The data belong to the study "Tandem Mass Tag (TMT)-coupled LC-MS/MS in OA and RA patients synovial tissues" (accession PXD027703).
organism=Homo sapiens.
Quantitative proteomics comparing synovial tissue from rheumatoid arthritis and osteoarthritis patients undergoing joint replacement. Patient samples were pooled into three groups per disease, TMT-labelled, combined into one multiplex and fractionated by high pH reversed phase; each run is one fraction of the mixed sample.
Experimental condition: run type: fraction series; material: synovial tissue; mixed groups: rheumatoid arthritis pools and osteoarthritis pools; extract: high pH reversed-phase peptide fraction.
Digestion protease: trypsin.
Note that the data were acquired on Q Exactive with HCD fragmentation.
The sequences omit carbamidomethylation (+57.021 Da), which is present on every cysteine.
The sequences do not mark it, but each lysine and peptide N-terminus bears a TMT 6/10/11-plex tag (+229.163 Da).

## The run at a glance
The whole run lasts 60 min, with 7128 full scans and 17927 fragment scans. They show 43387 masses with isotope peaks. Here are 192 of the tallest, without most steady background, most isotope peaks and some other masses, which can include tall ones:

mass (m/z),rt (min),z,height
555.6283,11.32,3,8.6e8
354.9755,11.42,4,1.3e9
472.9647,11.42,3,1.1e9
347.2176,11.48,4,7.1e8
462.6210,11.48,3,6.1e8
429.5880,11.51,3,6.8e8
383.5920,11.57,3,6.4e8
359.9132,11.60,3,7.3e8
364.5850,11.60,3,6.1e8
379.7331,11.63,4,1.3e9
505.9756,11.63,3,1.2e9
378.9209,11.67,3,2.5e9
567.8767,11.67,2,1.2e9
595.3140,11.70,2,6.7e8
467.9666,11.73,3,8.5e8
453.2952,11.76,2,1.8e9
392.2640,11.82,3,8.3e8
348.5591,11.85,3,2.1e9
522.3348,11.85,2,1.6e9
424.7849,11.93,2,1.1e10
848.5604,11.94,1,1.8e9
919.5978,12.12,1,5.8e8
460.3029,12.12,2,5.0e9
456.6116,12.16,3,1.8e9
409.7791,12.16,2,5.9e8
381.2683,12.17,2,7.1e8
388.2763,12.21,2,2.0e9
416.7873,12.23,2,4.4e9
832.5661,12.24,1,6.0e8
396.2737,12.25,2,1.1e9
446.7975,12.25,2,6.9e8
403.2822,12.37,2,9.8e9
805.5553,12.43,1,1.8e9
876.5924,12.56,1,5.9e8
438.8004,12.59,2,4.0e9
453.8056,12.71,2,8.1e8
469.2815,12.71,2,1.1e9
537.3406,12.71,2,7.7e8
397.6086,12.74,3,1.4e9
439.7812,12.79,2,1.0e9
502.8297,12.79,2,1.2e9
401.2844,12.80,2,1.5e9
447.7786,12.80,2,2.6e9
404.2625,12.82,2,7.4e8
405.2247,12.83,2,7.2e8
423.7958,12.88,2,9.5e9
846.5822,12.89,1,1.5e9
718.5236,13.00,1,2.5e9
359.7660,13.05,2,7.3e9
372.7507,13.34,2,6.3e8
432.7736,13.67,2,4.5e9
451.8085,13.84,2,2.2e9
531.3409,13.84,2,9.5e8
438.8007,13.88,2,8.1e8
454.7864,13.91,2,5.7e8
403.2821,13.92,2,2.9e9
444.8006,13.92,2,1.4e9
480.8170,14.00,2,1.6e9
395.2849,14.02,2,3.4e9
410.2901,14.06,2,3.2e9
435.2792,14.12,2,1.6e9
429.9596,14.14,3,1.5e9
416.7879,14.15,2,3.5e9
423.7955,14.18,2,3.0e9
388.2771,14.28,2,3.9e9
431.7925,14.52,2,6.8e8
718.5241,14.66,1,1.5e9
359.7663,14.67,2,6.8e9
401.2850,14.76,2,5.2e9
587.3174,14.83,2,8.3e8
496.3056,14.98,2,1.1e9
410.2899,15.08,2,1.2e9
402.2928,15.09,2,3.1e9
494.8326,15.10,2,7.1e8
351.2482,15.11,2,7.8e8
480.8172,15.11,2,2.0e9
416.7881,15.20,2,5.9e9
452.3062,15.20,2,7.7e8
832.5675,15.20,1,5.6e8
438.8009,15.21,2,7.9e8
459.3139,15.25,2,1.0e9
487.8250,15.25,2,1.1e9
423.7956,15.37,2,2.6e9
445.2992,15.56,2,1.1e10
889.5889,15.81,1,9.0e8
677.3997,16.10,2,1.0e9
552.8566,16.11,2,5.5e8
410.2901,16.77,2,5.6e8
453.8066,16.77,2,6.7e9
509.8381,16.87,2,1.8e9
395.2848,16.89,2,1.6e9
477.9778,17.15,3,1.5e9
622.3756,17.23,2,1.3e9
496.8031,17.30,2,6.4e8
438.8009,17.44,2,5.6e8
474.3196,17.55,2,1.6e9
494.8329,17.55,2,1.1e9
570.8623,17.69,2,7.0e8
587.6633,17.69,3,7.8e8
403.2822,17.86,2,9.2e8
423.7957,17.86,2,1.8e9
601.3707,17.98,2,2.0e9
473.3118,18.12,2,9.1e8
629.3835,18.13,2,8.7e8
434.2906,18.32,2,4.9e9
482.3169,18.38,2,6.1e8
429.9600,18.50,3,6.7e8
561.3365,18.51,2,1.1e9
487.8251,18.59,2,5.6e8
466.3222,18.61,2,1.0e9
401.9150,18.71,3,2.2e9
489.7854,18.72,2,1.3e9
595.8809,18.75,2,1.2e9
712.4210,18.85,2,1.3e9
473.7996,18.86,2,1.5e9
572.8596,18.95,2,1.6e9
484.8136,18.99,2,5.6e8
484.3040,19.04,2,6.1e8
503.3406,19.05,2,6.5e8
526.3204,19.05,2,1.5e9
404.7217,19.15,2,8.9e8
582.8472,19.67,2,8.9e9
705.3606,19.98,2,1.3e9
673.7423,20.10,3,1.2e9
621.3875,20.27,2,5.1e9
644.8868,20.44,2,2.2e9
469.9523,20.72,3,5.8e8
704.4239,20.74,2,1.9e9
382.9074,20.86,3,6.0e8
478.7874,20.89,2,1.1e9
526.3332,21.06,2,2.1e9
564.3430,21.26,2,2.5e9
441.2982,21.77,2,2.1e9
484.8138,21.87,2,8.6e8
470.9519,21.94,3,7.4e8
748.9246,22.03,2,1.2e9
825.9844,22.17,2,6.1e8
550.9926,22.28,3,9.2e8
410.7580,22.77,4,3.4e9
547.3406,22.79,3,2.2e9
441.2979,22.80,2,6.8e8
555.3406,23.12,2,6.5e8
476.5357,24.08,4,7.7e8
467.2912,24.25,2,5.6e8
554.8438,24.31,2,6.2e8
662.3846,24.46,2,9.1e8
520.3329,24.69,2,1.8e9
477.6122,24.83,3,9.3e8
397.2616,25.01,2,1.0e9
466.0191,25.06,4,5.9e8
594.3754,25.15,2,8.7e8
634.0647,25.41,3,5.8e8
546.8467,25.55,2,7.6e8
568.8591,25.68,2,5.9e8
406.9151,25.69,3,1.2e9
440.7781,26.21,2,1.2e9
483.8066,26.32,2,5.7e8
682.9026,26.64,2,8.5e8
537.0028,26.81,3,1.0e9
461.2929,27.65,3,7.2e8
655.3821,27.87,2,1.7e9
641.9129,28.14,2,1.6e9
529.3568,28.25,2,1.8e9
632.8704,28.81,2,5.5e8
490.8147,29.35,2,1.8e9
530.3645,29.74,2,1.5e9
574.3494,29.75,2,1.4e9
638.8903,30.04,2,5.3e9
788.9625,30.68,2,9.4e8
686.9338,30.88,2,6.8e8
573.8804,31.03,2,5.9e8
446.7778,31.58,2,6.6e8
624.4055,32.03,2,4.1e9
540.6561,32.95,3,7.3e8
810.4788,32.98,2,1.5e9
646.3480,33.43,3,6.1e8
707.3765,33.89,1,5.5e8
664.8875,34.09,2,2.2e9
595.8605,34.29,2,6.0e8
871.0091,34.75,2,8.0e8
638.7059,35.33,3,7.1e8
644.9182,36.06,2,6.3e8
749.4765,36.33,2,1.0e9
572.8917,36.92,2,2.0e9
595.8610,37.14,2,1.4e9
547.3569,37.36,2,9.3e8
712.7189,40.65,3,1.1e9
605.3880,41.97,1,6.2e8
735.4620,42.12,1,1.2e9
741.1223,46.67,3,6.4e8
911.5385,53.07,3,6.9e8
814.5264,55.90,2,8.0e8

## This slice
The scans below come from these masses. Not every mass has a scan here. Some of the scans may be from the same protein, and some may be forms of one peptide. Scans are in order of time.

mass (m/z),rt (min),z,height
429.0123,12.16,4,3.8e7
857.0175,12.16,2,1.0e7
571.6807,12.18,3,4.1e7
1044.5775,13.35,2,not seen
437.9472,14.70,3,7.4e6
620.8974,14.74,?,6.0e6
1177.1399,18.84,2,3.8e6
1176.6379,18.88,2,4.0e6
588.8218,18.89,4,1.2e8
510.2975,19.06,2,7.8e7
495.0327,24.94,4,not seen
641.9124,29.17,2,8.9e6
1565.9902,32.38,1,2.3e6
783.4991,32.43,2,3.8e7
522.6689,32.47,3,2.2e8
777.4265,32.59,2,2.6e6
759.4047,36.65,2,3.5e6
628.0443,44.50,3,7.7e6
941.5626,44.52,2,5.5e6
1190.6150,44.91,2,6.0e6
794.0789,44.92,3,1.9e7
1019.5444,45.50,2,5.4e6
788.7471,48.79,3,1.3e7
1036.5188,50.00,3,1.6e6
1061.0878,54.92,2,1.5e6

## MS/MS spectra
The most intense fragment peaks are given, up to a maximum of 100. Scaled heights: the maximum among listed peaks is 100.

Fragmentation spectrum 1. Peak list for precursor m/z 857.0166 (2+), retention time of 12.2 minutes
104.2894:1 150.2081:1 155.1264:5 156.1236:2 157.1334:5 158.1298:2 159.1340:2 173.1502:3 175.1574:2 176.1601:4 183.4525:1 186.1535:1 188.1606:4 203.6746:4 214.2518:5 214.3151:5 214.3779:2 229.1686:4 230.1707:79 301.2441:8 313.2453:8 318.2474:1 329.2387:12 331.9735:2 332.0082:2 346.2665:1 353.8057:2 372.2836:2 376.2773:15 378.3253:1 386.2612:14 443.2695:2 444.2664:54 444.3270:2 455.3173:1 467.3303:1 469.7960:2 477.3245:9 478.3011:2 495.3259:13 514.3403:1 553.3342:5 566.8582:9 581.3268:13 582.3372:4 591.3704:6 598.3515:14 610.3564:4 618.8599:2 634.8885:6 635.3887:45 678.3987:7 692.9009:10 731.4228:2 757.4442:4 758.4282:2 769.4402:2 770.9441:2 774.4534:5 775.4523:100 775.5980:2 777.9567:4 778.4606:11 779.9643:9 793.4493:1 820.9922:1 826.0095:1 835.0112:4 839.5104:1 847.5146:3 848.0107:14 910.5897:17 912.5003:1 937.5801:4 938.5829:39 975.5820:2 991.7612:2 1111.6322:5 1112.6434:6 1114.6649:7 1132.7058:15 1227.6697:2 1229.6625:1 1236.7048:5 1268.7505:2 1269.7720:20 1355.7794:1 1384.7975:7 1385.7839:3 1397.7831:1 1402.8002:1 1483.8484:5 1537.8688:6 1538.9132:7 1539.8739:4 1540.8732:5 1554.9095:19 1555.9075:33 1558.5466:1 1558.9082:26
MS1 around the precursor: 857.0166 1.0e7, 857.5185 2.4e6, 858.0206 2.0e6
Match: VDHKPSNTK
Estimated probability: 99%
Source protein: Immunoglobulin heavy constant gamma 2 (IGHG2, P01859) (or a close relative)
Ion assignments:
775.4523 → y5+
230.1707 → whole tag
444.2664 → b2+
635.3887 → y7++
938.5829 → b4+
1269.7720 → y7+
910.5897 → a4+
376.2773 → y1+
1132.7058 → y6+
848.0107 → parent-H2O++
581.3268 → b3+
495.3259 → int(HK)
329.2387 → b1+
692.9009 → y8++
566.8582 → y6++
477.3245 → y2+
301.2441 → a1+
678.3987 → y4+
1384.7975 → y8+
591.3704 → y3+
553.3342 → a3+
1236.7048 → b7+
757.4442 → y5-H2O+
610.3564 → int(DHK)
618.8599 → b7++
758.4282 → y5-NH3+
469.7960 → b4++
467.3303 → int(HK-CO)
455.3173 → int(KP)

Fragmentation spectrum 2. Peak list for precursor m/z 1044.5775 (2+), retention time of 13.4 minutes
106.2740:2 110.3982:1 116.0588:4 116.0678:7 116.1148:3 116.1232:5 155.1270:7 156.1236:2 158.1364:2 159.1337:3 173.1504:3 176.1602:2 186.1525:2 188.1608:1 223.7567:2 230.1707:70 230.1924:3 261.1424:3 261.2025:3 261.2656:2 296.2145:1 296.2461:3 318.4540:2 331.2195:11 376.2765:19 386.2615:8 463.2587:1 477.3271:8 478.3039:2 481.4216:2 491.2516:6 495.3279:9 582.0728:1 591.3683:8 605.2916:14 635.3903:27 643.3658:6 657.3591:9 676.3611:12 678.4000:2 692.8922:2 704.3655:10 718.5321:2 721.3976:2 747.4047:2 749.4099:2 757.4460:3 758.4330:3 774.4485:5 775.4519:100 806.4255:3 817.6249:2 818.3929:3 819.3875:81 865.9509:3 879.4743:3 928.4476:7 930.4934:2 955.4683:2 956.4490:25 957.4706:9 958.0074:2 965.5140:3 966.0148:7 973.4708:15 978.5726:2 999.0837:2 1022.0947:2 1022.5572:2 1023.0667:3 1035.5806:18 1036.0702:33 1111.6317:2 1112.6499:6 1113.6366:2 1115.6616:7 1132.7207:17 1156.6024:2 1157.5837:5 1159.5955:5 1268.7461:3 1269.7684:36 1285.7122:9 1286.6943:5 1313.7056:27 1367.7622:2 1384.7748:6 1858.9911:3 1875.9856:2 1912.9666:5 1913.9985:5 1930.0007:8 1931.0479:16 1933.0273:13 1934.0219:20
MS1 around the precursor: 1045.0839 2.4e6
Relative to scan 1, the neutral mass is about 375.12 Da heavier. Recurring here: scan 1's y2+, y3+, y4+, y5+, y6+, y7+, y7++ and y8++. Shifted by that mass, divided by the ion's charge: that scan's b1+ to 704.3655 (b4+ here), b2+ to 819.3875 (b5+ here), b3+ to 956.4490 (b6+ here), b4+ to 1313.7056 (b7+ here), b4++ to 657.3591 (b7++ here).
Match: TCNVDHKPSNTK
Estimated probability: 99%
Source protein: Immunoglobulin heavy constant gamma 2 (IGHG2, P01859) (or a close relative)
Ion assignments:
775.4519 → y5+
819.3875 → b5+
230.1707 → whole tag
1269.7684 → y7+
1036.0702 → parent-NH3++
1313.7056 → b7+
635.3903 → y7++
956.4490 → b6+
376.2765 → y1+
1035.5806 → parent-H2O++
1132.7207 → y6+
605.2916 → b3+
331.2195 → b1+
704.3655 → b4+
657.3591 → b7++
1285.7122 → a7+
495.3279 → int(HK)
477.3271 → y2+
591.3683 → y3+
928.4476 → a6+
491.2516 → b2+
757.4460 → y5-H2O+
758.4330 → y5-NH3+
806.4255 → b10++
879.4743 → y11++
678.4000 → y4+
749.4099 → b9++
1367.7622 → y8-NH3+
692.8922 → y8++
463.2587 → a2+

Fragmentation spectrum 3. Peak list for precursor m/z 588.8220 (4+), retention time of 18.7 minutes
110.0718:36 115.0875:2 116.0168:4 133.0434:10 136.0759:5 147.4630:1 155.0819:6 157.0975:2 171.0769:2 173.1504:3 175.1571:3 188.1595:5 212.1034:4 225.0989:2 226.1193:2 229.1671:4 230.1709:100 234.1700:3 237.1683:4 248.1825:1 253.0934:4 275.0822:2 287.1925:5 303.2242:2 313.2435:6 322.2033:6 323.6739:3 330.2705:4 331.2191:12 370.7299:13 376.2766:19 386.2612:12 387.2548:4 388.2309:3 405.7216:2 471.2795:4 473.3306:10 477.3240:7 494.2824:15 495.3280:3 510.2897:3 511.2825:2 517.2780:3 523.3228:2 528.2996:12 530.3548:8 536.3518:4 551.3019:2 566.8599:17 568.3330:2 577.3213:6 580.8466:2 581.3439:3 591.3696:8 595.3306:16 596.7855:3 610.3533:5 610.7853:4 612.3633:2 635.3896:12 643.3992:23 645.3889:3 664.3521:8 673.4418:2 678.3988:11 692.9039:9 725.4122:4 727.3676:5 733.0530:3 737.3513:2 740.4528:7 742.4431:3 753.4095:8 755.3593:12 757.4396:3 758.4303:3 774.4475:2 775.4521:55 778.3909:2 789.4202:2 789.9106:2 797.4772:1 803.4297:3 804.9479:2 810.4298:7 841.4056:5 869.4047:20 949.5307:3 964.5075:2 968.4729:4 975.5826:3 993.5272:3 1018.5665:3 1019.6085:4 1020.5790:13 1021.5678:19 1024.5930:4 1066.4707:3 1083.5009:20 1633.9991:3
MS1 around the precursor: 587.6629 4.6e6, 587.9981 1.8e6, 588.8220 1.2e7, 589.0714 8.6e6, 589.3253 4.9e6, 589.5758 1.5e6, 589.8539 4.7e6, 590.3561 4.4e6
Compared with scan 2, the neutral mass is about 264.12 Da heavier. The peaks in common include that scan's b1+, y1+, y2+, y3+, y4+, y5+, y7++ and y8++. Shifted by that mass, divided by the ion's charge: that scan's b2+ to 755.3593 (b4+ here), b3+ to 869.4047 (b5+ here), b4+ to 968.4729 (b6+ here), b5+ to 1083.5009 (b7+ here), b7++ to 789.4202 (b9++ here).
Match: TYTCNVDHKPSNTK
Estimated probability: 99%
Source protein: Immunoglobulin heavy constant gamma 2 (IGHG2, P01859) (or a close relative)
Ion assignments:
230.1709 → whole tag
775.4521 → y5+
110.0718 → H immonium
869.4047 → b5+
1083.5009 → b7+
376.2766 → y1+
566.8599 → y6++
595.3306 → b3+
494.2824 → b2+
635.3896 → y7++
755.3593 → b4+
331.2191 → b1+
678.3988 → y4+
133.0434 → C(cam) immonium
692.9039 → y8++
591.3696 → y3+
477.3240 → y2+
577.3213 → b3-H2O+
610.3533 → int(DHK)
727.3676 → a4+
841.4056 → a5+
136.0759 → Y immonium
968.4729 → b6+
253.0934 → int(DH)
610.7853 → b8++
758.4303 → y5-NH3+
495.3280 → int(HK)
388.2309 → y5++
1066.4707 → b7-NH3+
742.4431 → y9++
757.4396 → y5-H2O+
789.4202 → b9++
225.0989 → int(DH-CO)
275.0822 → int(CN)
303.2242 → a1+
737.3513 → b4-H2O+

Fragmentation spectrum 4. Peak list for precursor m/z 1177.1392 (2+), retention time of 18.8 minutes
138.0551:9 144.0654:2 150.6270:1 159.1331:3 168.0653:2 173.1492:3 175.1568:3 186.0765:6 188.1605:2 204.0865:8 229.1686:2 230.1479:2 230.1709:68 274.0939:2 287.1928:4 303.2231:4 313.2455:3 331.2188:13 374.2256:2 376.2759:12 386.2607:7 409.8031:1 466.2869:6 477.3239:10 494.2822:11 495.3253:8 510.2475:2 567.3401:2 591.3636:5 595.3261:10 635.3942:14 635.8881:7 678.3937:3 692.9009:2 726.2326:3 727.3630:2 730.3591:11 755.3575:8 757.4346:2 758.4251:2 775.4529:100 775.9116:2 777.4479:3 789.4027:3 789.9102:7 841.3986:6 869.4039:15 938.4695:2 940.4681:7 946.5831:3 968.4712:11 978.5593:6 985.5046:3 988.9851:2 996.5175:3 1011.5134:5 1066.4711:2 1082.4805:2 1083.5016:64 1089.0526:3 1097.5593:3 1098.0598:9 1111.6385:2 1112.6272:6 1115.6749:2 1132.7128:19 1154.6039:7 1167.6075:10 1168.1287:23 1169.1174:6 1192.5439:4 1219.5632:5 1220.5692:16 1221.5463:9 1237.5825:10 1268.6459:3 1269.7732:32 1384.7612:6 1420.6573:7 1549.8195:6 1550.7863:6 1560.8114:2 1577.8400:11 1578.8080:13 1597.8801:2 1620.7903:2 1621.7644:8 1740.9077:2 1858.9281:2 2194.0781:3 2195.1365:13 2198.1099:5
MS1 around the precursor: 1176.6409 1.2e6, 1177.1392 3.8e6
Match: TYTCNVDHKPSNTK selected as M+1
Estimated probability: 99%
Source protein: Immunoglobulin heavy constant gamma 2 (IGHG2, P01859) (or a close relative)
Ion assignments:
775.4529 → y5+
230.1709 → whole tag
1083.5016 → b7+
1269.7732 → y7+
1168.1287 → parent-NH3++
1132.7128 → y6+
1220.5692 → b8+
869.4039 → b5+
635.3942 → y7++
331.2188 → b1+
376.2759 → y1+
1577.8400 → b9+
494.2822 → b2+
968.4712 → b6+
1167.6075 → parent-H2O++
477.3239 → y2+
595.3261 → b3+
495.3253 → int(HK)
755.3575 → b4+
789.9102 → b9++ 13C
1549.8195 → a9+
466.2869 → a2+
591.3636 → y3+
1011.5134 → y13++
303.2231 → a1+
678.3937 → y4+
789.4027 → b9++
692.9009 → y8++
1066.4711 → b7-NH3+
938.4695 → b12++
758.4251 → y5-NH3+
988.9851 → b13++
757.4346 → y5-H2O+
1858.9281 → b12-NH3+
1560.8114 → b9-NH3+
727.3630 → a4+
1597.8801 → y10+
1115.6749 → y6-NH3+
1740.9077 → y11-NH3+
567.3401 → a3+

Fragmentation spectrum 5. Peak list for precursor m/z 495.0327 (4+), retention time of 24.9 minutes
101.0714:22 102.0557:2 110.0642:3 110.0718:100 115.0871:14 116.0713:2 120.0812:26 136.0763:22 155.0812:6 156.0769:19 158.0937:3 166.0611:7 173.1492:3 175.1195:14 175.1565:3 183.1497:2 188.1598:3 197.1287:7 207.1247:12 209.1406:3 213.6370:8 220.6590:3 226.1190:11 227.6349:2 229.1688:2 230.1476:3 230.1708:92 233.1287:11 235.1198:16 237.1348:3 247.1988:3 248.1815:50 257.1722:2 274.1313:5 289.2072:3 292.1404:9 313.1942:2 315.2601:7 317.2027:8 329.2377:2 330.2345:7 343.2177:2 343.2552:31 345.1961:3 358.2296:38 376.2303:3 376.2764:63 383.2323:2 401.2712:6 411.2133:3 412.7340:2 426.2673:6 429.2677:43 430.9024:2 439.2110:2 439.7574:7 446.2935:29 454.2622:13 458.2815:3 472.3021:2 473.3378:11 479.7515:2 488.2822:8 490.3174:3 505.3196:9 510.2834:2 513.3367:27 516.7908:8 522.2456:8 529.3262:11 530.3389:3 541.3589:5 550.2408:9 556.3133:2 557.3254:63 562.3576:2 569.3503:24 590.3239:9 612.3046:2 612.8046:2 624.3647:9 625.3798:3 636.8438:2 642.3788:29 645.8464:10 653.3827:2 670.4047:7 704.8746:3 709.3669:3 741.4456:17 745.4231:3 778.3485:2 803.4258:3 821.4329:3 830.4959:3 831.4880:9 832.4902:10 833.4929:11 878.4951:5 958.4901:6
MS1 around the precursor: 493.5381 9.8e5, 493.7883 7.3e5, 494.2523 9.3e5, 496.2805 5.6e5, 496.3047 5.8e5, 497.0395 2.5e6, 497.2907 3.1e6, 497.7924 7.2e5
Match: QAQIQFGPHVEHK
Estimated probability: 99%
Source protein: Talin-2 (TLN2, Q9Y4G6)
Ion assignments:
110.0718 → H immonium
230.1708 → whole tag
557.3254 → b3+
376.2764 → y1+
429.2677 → b2+
358.2296 → b1+
642.3788 → y3+
513.3367 → y2+
120.0812 → F immonium
101.0714 → Q immonium
741.4456 → y4+
235.1198 → int(PH)
207.1247 → int(PH-CO)
529.3262 → a3+
645.8464 → y9-NH3++
292.1404 → int(GPH)
590.3239 → y8++
624.3647 → y3-H2O+
488.2822 → y6++
516.7908 → y7++
330.2345 → a1+
439.7574 → y5++
670.4047 → b4+
401.2712 → a2+
155.0812 → int(GP)
878.4951 → y5+
209.1406 → int(HV-CO)
237.1348 → int(HV)
102.0557 → E immonium
653.3827 → b4-NH3+
439.2110 → int(FGPH)
257.1722 → y2++

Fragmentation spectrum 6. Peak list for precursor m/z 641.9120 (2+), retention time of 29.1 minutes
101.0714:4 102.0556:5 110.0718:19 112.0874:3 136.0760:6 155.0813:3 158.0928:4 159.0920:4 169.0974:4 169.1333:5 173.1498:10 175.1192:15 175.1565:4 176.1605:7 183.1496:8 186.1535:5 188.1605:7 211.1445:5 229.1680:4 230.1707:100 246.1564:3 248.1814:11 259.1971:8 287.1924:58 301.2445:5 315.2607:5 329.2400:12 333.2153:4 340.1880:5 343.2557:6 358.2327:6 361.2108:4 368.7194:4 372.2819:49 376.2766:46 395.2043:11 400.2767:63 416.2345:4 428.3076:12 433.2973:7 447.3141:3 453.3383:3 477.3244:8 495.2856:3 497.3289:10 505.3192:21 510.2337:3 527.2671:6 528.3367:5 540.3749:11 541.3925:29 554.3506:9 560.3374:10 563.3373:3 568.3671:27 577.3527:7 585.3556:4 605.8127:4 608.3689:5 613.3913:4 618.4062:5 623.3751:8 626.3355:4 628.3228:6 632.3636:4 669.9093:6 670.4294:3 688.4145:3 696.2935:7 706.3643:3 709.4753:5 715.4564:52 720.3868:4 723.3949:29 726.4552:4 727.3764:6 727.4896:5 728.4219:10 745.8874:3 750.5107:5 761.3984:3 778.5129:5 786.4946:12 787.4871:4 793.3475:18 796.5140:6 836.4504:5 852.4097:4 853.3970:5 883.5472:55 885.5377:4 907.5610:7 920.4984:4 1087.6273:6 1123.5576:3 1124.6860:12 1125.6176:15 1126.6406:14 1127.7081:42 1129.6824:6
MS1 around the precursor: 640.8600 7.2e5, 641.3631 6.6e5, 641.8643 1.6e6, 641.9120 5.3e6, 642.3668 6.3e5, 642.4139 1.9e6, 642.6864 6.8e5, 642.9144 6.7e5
Match: GLPAPIEK
Estimated probability: 95%
Source protein: Immunoglobulin heavy constant gamma 2 (IGHG2, P01859) (or a close relative)
Ion assignments:
230.1707 → whole tag
400.2767 → b2+
287.1924 → b1+
883.5472 → y6+
715.4564 → y4+
372.2819 → a2+
376.2766 → y1+
568.3671 → b4+
505.3192 → y2+
786.4946 → y5+
540.3749 → a4+
497.3289 → b3+
259.1971 → a1+
358.2327 → y4++
618.4062 → y3+
102.0556 → E immonium
340.1880 → int(PIE)

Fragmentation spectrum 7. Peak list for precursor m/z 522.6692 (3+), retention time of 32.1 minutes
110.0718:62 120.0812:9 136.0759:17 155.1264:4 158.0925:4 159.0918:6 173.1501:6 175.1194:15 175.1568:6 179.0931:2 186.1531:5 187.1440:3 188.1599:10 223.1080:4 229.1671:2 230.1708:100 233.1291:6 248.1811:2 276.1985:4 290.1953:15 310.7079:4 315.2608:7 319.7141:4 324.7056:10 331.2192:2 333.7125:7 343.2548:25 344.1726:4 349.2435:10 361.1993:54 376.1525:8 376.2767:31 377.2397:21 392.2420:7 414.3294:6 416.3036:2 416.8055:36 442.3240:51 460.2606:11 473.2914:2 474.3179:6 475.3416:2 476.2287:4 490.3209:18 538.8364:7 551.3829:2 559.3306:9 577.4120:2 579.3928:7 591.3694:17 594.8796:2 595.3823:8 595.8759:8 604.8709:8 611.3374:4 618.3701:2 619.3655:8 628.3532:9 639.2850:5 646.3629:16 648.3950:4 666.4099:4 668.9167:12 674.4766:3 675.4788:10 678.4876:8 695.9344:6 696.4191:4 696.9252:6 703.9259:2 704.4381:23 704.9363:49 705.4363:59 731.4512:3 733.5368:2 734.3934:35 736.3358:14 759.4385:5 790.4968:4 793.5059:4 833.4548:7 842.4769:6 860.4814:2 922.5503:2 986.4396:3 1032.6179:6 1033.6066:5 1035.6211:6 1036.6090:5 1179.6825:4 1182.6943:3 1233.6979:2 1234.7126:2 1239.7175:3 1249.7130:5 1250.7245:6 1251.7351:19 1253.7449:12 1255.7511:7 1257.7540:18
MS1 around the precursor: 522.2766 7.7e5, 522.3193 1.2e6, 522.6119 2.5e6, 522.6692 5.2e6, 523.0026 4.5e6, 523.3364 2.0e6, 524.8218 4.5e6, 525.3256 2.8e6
Match: FLEDVKK
Estimated probability: 99%
Source protein: Alpha-1-antitrypsin (SERPINA1, P01009)
Ion assignments:
230.1708 → whole tag
416.8055 → y3++
734.3934 → b4+
376.2767 → y1+
377.2397 → b1+
490.3209 → b2+
591.3694 → a3+
349.2435 → a1+
120.0812 → F immonium
595.3823 → y6++
619.3655 → b3+
538.8364 → y5++
833.4548 → b5+
474.3179 → y4++
733.5368 → y2+

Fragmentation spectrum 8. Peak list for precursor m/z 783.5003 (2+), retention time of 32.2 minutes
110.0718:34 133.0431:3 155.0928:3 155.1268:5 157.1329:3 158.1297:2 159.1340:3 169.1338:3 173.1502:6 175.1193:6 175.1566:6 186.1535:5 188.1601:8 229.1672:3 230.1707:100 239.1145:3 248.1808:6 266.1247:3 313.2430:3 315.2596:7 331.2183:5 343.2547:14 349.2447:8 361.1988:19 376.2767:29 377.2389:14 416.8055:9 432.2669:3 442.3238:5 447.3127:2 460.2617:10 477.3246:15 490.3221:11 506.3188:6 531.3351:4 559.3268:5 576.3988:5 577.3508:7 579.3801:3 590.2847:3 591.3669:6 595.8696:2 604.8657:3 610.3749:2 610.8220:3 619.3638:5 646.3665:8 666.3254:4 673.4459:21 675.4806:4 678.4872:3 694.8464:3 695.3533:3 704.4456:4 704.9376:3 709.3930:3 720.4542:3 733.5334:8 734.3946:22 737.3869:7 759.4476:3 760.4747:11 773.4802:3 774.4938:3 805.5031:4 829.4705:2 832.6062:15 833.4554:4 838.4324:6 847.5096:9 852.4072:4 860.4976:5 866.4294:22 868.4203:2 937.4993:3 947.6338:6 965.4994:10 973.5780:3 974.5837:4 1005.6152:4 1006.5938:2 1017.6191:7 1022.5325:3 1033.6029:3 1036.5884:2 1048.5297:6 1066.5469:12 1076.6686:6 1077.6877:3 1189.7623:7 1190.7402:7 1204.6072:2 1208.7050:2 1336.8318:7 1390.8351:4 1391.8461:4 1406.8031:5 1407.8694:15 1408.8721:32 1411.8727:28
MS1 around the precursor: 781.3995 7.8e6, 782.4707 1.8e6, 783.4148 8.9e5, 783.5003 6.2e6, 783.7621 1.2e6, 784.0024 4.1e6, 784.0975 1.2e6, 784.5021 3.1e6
The same neutral mass as scan 7, at another charge and at about the same time. The peaks in common include scan 7's b1+, b2+, b3+, b4+, b5+, y1+ and y2+.
Match: FLEDVKK
Estimated probability: 99%
Source protein: Alpha-1-antitrypsin (SERPINA1, P01009)
Ion assignments:
230.1707 → whole tag
376.2767 → y1+
734.3946 → b4+
832.6062 → y3+
377.2389 → b1+
490.3221 → b2+
733.5334 → y2+
349.2447 → a1+
1189.7623 → y6+
1190.7402 → b6+
591.3669 → a3+
947.6338 → y4+
1076.6686 → y5+
619.3638 → b3+
833.4554 → b5+
774.4938 → parent-H2O++
595.8696 → b6++
Likely also present: TEVSLTLTNK, charge 2, m/z 782.47; its peaks: b2+ 460.2617, b3+ 559.3268, b4+ 646.3665, b5+ 759.4476, y5+ 805.5031, b6+ 860.4976, b7+ 973.5780, y7+ 1005.6152

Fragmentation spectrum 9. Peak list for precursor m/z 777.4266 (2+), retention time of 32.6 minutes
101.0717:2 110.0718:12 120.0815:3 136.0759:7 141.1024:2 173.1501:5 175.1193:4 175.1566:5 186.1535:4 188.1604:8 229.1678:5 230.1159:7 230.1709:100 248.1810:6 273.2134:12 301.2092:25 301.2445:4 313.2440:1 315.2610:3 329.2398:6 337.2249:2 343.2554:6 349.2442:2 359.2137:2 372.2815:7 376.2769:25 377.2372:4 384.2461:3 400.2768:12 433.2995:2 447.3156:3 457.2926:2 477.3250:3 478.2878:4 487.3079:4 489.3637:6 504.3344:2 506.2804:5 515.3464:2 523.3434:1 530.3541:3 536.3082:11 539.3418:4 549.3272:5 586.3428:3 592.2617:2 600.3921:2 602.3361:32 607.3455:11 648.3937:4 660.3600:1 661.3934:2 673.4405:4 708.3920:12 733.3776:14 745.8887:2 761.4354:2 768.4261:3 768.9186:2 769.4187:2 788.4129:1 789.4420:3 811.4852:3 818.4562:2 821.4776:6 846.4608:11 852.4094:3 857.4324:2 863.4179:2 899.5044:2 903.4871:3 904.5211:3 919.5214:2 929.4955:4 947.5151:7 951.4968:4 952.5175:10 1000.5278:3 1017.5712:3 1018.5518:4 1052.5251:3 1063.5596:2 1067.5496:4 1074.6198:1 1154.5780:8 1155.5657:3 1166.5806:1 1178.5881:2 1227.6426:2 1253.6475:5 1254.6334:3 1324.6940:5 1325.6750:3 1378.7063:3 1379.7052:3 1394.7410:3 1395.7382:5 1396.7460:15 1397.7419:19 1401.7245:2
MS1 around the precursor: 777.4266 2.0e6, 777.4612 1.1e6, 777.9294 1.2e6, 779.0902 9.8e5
Match: AVSDMLTACK
Estimated probability: 99%
Source protein: Talin-2 (TLN2, Q9Y4G6)
Ion assignments:
230.1709 → whole tag
602.3361 → b4+
376.2769 → y1+
301.2092 → b1+
733.3776 → b5+
708.3920 → y4+
273.2134 → a1+
400.2768 → b2+
846.4608 → b6+
536.3082 → y2+
607.3455 → y3+
952.5175 → y6+
1154.5780 → y8+
947.5151 → b7+
372.2815 → a2+
821.4776 → y5+
1253.6475 → y9+
487.3079 → b3+
1018.5518 → b8+
929.4955 → b7-H2O+
1067.5496 → y7+
768.4261 → parent-H2O++
1000.5278 → b8-H2O+
769.4187 → parent-NH3++ 13C
919.5214 → a7+
1178.5881 → b9+
768.9186 → parent-NH3++

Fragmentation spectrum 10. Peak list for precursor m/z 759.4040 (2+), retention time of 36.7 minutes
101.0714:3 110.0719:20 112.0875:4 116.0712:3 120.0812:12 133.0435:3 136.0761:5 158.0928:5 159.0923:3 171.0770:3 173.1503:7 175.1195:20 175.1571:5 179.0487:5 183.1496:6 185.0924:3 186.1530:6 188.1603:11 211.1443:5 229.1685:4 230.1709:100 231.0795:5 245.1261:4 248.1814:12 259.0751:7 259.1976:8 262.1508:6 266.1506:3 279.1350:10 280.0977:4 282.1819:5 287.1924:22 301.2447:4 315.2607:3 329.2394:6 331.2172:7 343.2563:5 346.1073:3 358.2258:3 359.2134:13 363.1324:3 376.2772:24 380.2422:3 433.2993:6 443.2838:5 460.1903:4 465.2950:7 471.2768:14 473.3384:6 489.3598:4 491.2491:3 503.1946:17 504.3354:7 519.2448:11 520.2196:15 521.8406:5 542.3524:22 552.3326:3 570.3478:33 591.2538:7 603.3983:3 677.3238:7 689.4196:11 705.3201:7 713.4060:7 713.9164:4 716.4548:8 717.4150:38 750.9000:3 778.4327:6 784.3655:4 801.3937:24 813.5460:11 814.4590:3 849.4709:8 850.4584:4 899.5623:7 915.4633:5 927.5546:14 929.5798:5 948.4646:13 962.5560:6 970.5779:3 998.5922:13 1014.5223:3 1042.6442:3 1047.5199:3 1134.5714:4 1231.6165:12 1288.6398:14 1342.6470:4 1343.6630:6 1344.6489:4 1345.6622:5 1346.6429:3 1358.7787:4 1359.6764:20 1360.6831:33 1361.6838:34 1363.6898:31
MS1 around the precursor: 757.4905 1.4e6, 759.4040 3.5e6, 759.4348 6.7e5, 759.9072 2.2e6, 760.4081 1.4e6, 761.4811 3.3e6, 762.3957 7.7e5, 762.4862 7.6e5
Match: none found

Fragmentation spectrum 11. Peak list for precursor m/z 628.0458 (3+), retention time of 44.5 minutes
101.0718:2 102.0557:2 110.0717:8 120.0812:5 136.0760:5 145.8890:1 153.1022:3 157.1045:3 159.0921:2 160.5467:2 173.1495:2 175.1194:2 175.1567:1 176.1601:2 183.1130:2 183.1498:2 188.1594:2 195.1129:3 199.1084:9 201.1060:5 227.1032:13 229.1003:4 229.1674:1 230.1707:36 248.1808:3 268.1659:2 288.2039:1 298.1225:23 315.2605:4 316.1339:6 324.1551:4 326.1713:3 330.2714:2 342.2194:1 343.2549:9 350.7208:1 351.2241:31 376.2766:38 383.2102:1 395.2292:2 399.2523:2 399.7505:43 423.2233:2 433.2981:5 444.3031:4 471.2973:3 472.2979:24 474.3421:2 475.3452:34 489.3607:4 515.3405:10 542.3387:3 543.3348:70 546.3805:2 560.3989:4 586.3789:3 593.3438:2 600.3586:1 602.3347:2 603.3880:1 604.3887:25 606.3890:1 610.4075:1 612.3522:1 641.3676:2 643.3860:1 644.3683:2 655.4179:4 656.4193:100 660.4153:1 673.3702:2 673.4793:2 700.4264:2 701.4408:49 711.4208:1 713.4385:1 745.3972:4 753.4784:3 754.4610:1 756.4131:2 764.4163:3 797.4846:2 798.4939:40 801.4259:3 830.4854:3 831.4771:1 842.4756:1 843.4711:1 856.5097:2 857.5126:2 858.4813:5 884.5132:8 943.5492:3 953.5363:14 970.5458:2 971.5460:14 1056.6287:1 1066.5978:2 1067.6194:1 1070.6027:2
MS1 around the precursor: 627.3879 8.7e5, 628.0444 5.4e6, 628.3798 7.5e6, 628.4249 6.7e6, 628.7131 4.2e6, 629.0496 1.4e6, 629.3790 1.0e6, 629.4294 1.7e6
Match: LEAIPMSIPPEVK
Estimated probability: 99%
Source protein: Alpha-1-antitrypsin (SERPINA1, P01009)
Ion assignments:
656.4193 → b4+
543.3348 → b3+
701.4408 → y4+
399.7505 → y5++
798.4939 → y5+
376.2766 → y1+
230.1707 → whole tag
475.3452 → y2+
351.2241 → y4++
604.3887 → y3+
472.2979 → b2+
298.1225 → int(PMS-H2O)
953.5363 → b7-H2O+
971.5460 → b7+
227.1032 → int(PE)
515.3405 → a3+
199.1084 → int(PE-CO)
343.2549 → b1+
884.5132 → b6+
316.1339 → int(PMS)
201.1060 → int(PM-CO)
229.1003 → int(PM)
315.2605 → a1+
324.1551 → int(PPE)
444.3031 → a2+
753.4784 → b5+
195.1129 → int(PP)
326.1713 → int(PEV)
586.3789 → y3-H2O+
943.5492 → a7+
102.0557 → E immonium
395.2292 → int(SIPP)
423.2233 → int(PPEV)
342.2194 → y4-H2O++

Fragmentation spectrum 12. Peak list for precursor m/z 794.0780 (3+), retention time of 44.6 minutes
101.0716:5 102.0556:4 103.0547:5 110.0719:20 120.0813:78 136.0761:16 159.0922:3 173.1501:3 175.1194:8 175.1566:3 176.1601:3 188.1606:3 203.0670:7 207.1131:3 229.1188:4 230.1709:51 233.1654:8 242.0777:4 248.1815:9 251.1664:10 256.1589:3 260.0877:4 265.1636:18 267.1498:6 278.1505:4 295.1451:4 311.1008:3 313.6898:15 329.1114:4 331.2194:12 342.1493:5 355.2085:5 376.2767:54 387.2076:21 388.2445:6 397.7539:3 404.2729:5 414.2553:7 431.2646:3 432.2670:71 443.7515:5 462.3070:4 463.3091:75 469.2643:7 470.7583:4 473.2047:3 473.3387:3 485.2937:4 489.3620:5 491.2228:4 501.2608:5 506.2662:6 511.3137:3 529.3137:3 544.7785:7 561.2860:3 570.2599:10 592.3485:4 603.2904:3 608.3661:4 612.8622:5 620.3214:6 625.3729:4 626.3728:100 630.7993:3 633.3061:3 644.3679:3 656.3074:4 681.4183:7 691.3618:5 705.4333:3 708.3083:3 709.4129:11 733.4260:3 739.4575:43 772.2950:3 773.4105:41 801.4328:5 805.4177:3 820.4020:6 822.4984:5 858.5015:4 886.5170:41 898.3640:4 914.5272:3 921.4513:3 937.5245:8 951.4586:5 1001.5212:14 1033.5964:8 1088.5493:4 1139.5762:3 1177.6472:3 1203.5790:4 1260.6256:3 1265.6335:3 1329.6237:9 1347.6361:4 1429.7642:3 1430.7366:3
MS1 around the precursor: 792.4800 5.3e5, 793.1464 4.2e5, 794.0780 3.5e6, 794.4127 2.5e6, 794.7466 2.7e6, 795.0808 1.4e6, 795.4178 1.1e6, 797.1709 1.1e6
Match: TTPPM(+15.99)LDSDGSFFLYSK
Estimated probability: 99%
Source protein: Immunoglobulin heavy constant gamma 2 (IGHG2, P01859) (or a close relative)
Ion assignments:
626.3728 → b4+
120.0813 → F immonium
463.3091 → y2+
432.2670 → b2+
376.2767 → y1+
230.1709 → whole tag
739.4575 → y4+
773.4105 → b5+
136.0761 → Y immonium
313.6898 → y3++
1001.5212 → b7+
331.2194 → b1+
709.4129 → b5-CH4SO+
570.2599 → int(PPM(+15.99)LD)
1329.6237 → b11-H2O+
1033.5964 → y6+
937.5245 → b7-CH4SO+
414.2553 → b2-H2O+
203.0670 → int(DS)
267.1498 → int(FF-CO)
342.1493 → int(PPM(+15.99))
822.4984 → b6-CH4SO+
404.2729 → a2+
295.1451 → int(FF)
1088.5493 → b8+
229.1188 → int(LD)
608.3661 → b4-H2O+
260.0877 → int(SDG)
242.0777 → int(SDG-H2O)
1347.6361 → b11+
1203.5790 → b9+
1139.5762 → b9-CH4SO+
1177.6472 → y8+
511.3137 → b3-H2O+
473.2047 → int(PM(+15.99)LD)

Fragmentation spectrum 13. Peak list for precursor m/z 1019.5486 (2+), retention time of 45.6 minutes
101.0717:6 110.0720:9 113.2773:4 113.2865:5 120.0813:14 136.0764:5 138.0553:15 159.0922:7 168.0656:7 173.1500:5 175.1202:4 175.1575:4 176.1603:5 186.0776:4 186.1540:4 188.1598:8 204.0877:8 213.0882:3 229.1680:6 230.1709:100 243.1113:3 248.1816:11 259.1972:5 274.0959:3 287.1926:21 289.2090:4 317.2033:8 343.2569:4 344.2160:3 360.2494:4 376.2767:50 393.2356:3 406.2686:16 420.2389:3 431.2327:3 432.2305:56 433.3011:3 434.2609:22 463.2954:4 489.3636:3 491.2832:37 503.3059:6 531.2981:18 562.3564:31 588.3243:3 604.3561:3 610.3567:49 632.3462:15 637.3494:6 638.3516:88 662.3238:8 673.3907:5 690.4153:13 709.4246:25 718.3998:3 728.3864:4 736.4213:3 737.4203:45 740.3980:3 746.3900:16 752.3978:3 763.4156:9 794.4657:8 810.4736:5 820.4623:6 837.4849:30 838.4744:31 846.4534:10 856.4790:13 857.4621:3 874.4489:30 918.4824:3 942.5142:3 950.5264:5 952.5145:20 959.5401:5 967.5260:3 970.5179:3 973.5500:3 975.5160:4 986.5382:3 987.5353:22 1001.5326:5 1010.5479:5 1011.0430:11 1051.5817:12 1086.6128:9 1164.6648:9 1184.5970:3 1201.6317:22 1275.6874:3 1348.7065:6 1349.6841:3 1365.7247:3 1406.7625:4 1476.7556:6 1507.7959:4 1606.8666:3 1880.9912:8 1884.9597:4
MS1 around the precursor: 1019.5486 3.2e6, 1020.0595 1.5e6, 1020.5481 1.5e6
Match: SDVTNQLVDFQWK
Estimated probability: 90%
Source protein: COMM domain-containing protein 6 (COMMD6, Q7Z4G1)
Ion assignments:
230.1709 → whole tag
638.3516 → y8-NH3++
432.2305 → b2+
376.2767 → y1+
562.3564 → y2+
837.4849 → y4+
874.4489 → b6+
1201.6317 → b9+
987.5353 → b7+
952.5145 → y5+
531.2981 → b3+
746.3900 → b5+
632.3462 → b4+
120.0813 → F immonium
690.4153 → y3+
1051.5817 → y6+
1011.0430 → parent-NH3++
846.4534 → a6+
1164.6648 → y7+
317.2033 → b1+
159.0922 → W immonium
1476.7556 → b11+
820.4623 → y4-NH3+
1348.7065 → b10+
503.3059 → a3+
101.0717 → Q immonium
1010.5479 → parent-H2O++
673.3907 → y3-NH3+
959.5401 → a7+
1406.7625 → y9+
728.3864 → b5-H2O+
289.2090 → a1+
718.3998 → a5+
604.3561 → a4+
1275.6874 → y8-NH3+
243.1113 → int(NQ)
1184.5970 → b9-NH3+

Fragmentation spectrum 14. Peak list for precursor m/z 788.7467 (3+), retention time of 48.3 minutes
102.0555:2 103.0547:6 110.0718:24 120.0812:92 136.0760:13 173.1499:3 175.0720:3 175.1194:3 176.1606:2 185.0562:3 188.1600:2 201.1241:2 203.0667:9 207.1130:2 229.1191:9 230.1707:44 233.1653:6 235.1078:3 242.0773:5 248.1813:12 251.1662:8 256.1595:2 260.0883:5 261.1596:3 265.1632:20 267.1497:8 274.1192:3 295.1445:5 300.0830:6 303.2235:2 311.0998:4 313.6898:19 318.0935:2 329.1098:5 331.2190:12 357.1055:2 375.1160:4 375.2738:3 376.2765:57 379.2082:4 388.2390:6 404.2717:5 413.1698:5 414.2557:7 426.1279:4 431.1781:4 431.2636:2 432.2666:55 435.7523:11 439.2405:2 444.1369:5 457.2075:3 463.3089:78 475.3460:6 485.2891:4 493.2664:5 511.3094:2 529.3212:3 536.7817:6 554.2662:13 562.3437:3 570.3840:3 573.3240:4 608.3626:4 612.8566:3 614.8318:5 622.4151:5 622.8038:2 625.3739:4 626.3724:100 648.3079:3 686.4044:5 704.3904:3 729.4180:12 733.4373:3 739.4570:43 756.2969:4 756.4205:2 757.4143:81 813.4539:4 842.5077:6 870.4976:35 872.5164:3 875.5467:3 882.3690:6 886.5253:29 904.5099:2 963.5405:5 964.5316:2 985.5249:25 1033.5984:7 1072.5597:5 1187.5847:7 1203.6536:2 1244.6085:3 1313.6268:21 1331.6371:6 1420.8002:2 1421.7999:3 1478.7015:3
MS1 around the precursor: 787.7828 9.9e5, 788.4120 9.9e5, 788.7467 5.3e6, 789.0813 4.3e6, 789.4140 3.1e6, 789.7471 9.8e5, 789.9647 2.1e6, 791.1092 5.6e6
Relative to scan 12, the neutral mass is about 15.99 Da lighter. Recurring here: that scan's b1+, b2+, b4+, y1+, y2+, y3++, y4+ and y6+. Shifted by that mass: scan 12's b5+ to 757.4143, b7+ to 985.5249, b8+ to 1072.5597, b9+ to 1187.5847, b11+ to 1331.6371.
Match: TTPPMLDSDGSFFLYSK
Estimated probability: 99%
Source protein: Immunoglobulin heavy constant gamma 2 (IGHG2, P01859) (or a close relative)
Ion assignments:
626.3724 → b4+
120.0812 → F immonium
757.4143 → b5+
463.3089 → y2+
376.2765 → y1+
432.2666 → b2+
230.1707 → whole tag
739.4570 → y4+
870.4976 → b6+
886.5253 → y5+
985.5249 → b7+
1313.6268 → b11-H2O+
313.6898 → y3++
554.2662 → int(PPMLD)
136.0760 → Y immonium
729.4180 → a5+
331.2190 → b1+
203.0667 → int(DS)
229.1191 → int(LD)
267.1497 → int(FF-CO)
414.2557 → b2-H2O+
1033.5984 → y6+
1187.5847 → b9+
842.5077 → a6+
1331.6371 → b11+
233.1653 → int(FL-CO)
300.0830 → int(DSD-H2O)
295.1445 → int(FF)
260.0883 → int(SDG)
404.2717 → a2+
1072.5597 → b8+
242.0773 → int(SDG-H2O)
608.3626 → b4-H2O+
375.1160 → int(DSDG)
431.1781 → int(LDSD)
529.3212 → b3+
175.0720 → int(DS-CO)
1244.6085 → b10+
235.1078 → int(SF)
261.1596 → int(FL)
185.0562 → int(DS-H2O)
1478.7015 → b12+
201.1241 → int(LD-CO)
511.3094 → b3-H2O+
439.2405 → int(PPML)
207.1130 → int(SF-CO)
318.0935 → int(DSD)
303.2235 → a1+

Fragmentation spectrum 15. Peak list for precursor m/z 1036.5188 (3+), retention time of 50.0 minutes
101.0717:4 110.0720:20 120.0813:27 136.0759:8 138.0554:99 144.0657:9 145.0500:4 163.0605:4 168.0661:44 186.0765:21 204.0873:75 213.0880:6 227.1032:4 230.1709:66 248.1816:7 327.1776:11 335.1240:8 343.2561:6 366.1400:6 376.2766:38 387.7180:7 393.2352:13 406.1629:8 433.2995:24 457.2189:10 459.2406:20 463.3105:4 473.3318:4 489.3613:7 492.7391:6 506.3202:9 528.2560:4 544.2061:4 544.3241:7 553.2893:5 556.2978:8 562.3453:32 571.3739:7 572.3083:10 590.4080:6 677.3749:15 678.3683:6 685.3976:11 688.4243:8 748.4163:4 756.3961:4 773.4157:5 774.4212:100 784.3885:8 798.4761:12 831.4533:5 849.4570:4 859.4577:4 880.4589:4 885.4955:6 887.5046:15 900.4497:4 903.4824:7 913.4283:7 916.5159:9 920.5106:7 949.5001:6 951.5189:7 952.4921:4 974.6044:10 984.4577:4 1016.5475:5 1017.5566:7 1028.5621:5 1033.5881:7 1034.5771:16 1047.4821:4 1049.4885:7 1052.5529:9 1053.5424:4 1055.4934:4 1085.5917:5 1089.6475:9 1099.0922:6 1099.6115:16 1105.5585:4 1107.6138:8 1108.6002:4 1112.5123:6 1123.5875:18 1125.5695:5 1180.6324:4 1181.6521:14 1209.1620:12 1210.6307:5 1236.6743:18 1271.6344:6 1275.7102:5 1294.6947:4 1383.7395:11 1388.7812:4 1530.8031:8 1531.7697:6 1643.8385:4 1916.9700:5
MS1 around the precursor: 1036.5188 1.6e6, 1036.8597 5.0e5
Match: YLGN(+892.32)ATAIFFLPDEGK selected as M+1
Estimated probability: 90%
Source protein: Alpha-1-antitrypsin (SERPINA1, P01009)
Ion assignments:
774.4212 → y5+
138.0554 → oxonium HexNAc fragment
204.0873 → oxonium HexNAc
230.1709 → whole tag
168.0661 → oxonium HexNAc-2H2O
376.2766 → y1+
562.3453 → y3+
120.0813 → F immonium
433.2995 → y2+
186.0765 → oxonium HexNAc-H2O
1034.5771 → y7+
677.3749 → b4+
887.5046 → y6+
1181.6521 → y8+
393.2352 → b1+
1209.1620 → Y1++
144.0657 → oxonium HexNAc fragment
506.3202 → b2+
136.0759 → Y immonium
1107.6138 → Y0++
1017.5566 → y7-NH3+
903.4824 → b7-NH3+
920.5106 → b7+
387.7180 → y5++
1033.5881 → b8+
544.3241 → y3-H2O+
366.1400 → oxonium HexHexNAc
213.0880 → int(PD)
831.4533 → b6-H2O+
1016.5475 → b8-NH3+
849.4570 → b6+
748.4163 → b5+

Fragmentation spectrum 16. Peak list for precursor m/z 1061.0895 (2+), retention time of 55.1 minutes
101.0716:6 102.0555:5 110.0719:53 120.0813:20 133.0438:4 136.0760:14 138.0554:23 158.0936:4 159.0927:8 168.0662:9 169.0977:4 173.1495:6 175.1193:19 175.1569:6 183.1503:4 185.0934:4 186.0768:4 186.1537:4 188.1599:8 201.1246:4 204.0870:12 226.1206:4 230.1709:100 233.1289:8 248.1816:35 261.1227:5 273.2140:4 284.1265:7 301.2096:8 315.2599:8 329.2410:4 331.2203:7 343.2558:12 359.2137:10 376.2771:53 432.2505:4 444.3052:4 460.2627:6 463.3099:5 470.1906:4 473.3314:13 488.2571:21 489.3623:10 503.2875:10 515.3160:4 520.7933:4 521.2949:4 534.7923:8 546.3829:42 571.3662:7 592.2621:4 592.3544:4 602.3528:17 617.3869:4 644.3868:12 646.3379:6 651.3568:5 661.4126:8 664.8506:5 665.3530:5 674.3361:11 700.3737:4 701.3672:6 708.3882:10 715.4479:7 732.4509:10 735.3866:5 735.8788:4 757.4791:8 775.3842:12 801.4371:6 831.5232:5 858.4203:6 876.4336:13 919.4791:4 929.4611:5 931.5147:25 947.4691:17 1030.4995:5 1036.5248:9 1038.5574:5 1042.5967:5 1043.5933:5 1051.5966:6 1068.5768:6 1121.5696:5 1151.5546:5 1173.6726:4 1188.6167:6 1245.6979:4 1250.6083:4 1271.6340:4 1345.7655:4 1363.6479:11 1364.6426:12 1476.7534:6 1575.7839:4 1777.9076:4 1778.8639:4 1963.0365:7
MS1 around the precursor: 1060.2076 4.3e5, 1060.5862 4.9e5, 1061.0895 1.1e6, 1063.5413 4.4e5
Match: EEWTTAIQTVADGLK selected as M+1
Estimated probability: 99%
Source protein: RAC-alpha serine/threonine-protein kinase (AKT1, P31749)
Ion assignments:
230.1709 → whole tag
376.2771 → y1+
546.3829 → y3+
488.2571 → b2+
947.4691 → b6+
876.4336 → b5+
775.3842 → b4+
644.3868 → y4-NH3+
674.3361 → b3+
732.4509 → y5+
359.2137 → b1+
489.3623 → y2+
159.0927 → W immonium
661.4126 → y4+
331.2203 → a1+
1188.6167 → b8+
646.3379 → a3+
101.0716 → Q immonium
858.4203 → b5-H2O+
460.2627 → a2+
1043.5933 → y8-NH3+
102.0555 → E immonium
831.5232 → y6+
929.4611 → b6-H2O+
919.4791 → a6+

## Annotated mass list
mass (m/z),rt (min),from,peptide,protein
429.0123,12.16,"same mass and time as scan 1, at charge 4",VDHKPSNTK,IGHG2 (or a close relative)
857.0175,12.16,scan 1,VDHKPSNTK,IGHG2 (or a close relative)
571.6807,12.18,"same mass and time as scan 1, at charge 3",VDHKPSNTK,IGHG2 (or a close relative)
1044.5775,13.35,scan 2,TCNVDHKPSNTK,IGHG2 (or a close relative)
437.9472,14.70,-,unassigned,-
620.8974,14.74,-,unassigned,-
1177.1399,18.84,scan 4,TYTCNVDHKPSNTK selected as M+1,IGHG2 (or a close relative)
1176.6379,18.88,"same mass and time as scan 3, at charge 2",TYTCNVDHKPSNTK,IGHG2 (or a close relative)
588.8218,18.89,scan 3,TYTCNVDHKPSNTK,IGHG2 (or a close relative)
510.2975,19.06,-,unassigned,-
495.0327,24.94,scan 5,QAQIQFGPHVEHK,TLN2
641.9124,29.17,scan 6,GLPAPIEK,IGHG2 (or a close relative)
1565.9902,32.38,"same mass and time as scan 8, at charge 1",FLEDVKK,SERPINA1
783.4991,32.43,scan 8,FLEDVKK,SERPINA1
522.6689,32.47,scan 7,FLEDVKK,SERPINA1
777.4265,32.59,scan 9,AVSDMLTACK,TLN2
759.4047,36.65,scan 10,unassigned,-
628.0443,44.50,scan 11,LEAIPMSIPPEVK,SERPINA1
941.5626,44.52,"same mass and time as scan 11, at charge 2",LEAIPMSIPPEVK,SERPINA1
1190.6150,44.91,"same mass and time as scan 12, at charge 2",TTPPM(+15.99)LDSDGSFFLYSK,IGHG2 (or a close relative)
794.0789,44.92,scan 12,TTPPM(+15.99)LDSDGSFFLYSK,IGHG2 (or a close relative)
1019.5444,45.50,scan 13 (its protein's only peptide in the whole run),SDVTNQLVDFQWK,COMMD6 (rests on one peptide)
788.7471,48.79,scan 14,TTPPMLDSDGSFFLYSK,IGHG2 (or a close relative)
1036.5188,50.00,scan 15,YLGN(+892.32)ATAIFFLPDEGK selected as M+1,SERPINA1
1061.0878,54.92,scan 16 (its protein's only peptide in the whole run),EEWTTAIQTVADGLK selected as M+1,AKT1 (rests on one peptide)

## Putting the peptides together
- Scans 1, 2, 3, 4, 6, 12 and 14: 5 peptides of Immunoglobulin heavy constant gamma 2 (IGHG2, P01859). These scans cover residues 80-93, 206-213 and 272-288 of its 395 residues. Each could also come from a close relative.
- Scans 5 and 9: 2 peptides of Talin-2 (TLN2, Q9Y4G6). These scans cover residues 244-256 and 2212-2221 of its 2542 residues.
- Scans 7, 8, 11 and 15: 3 peptides of Alpha-1-antitrypsin (SERPINA1, P01009). These scans cover residues 154-160, 268-283 and 377-389 of its 418 residues.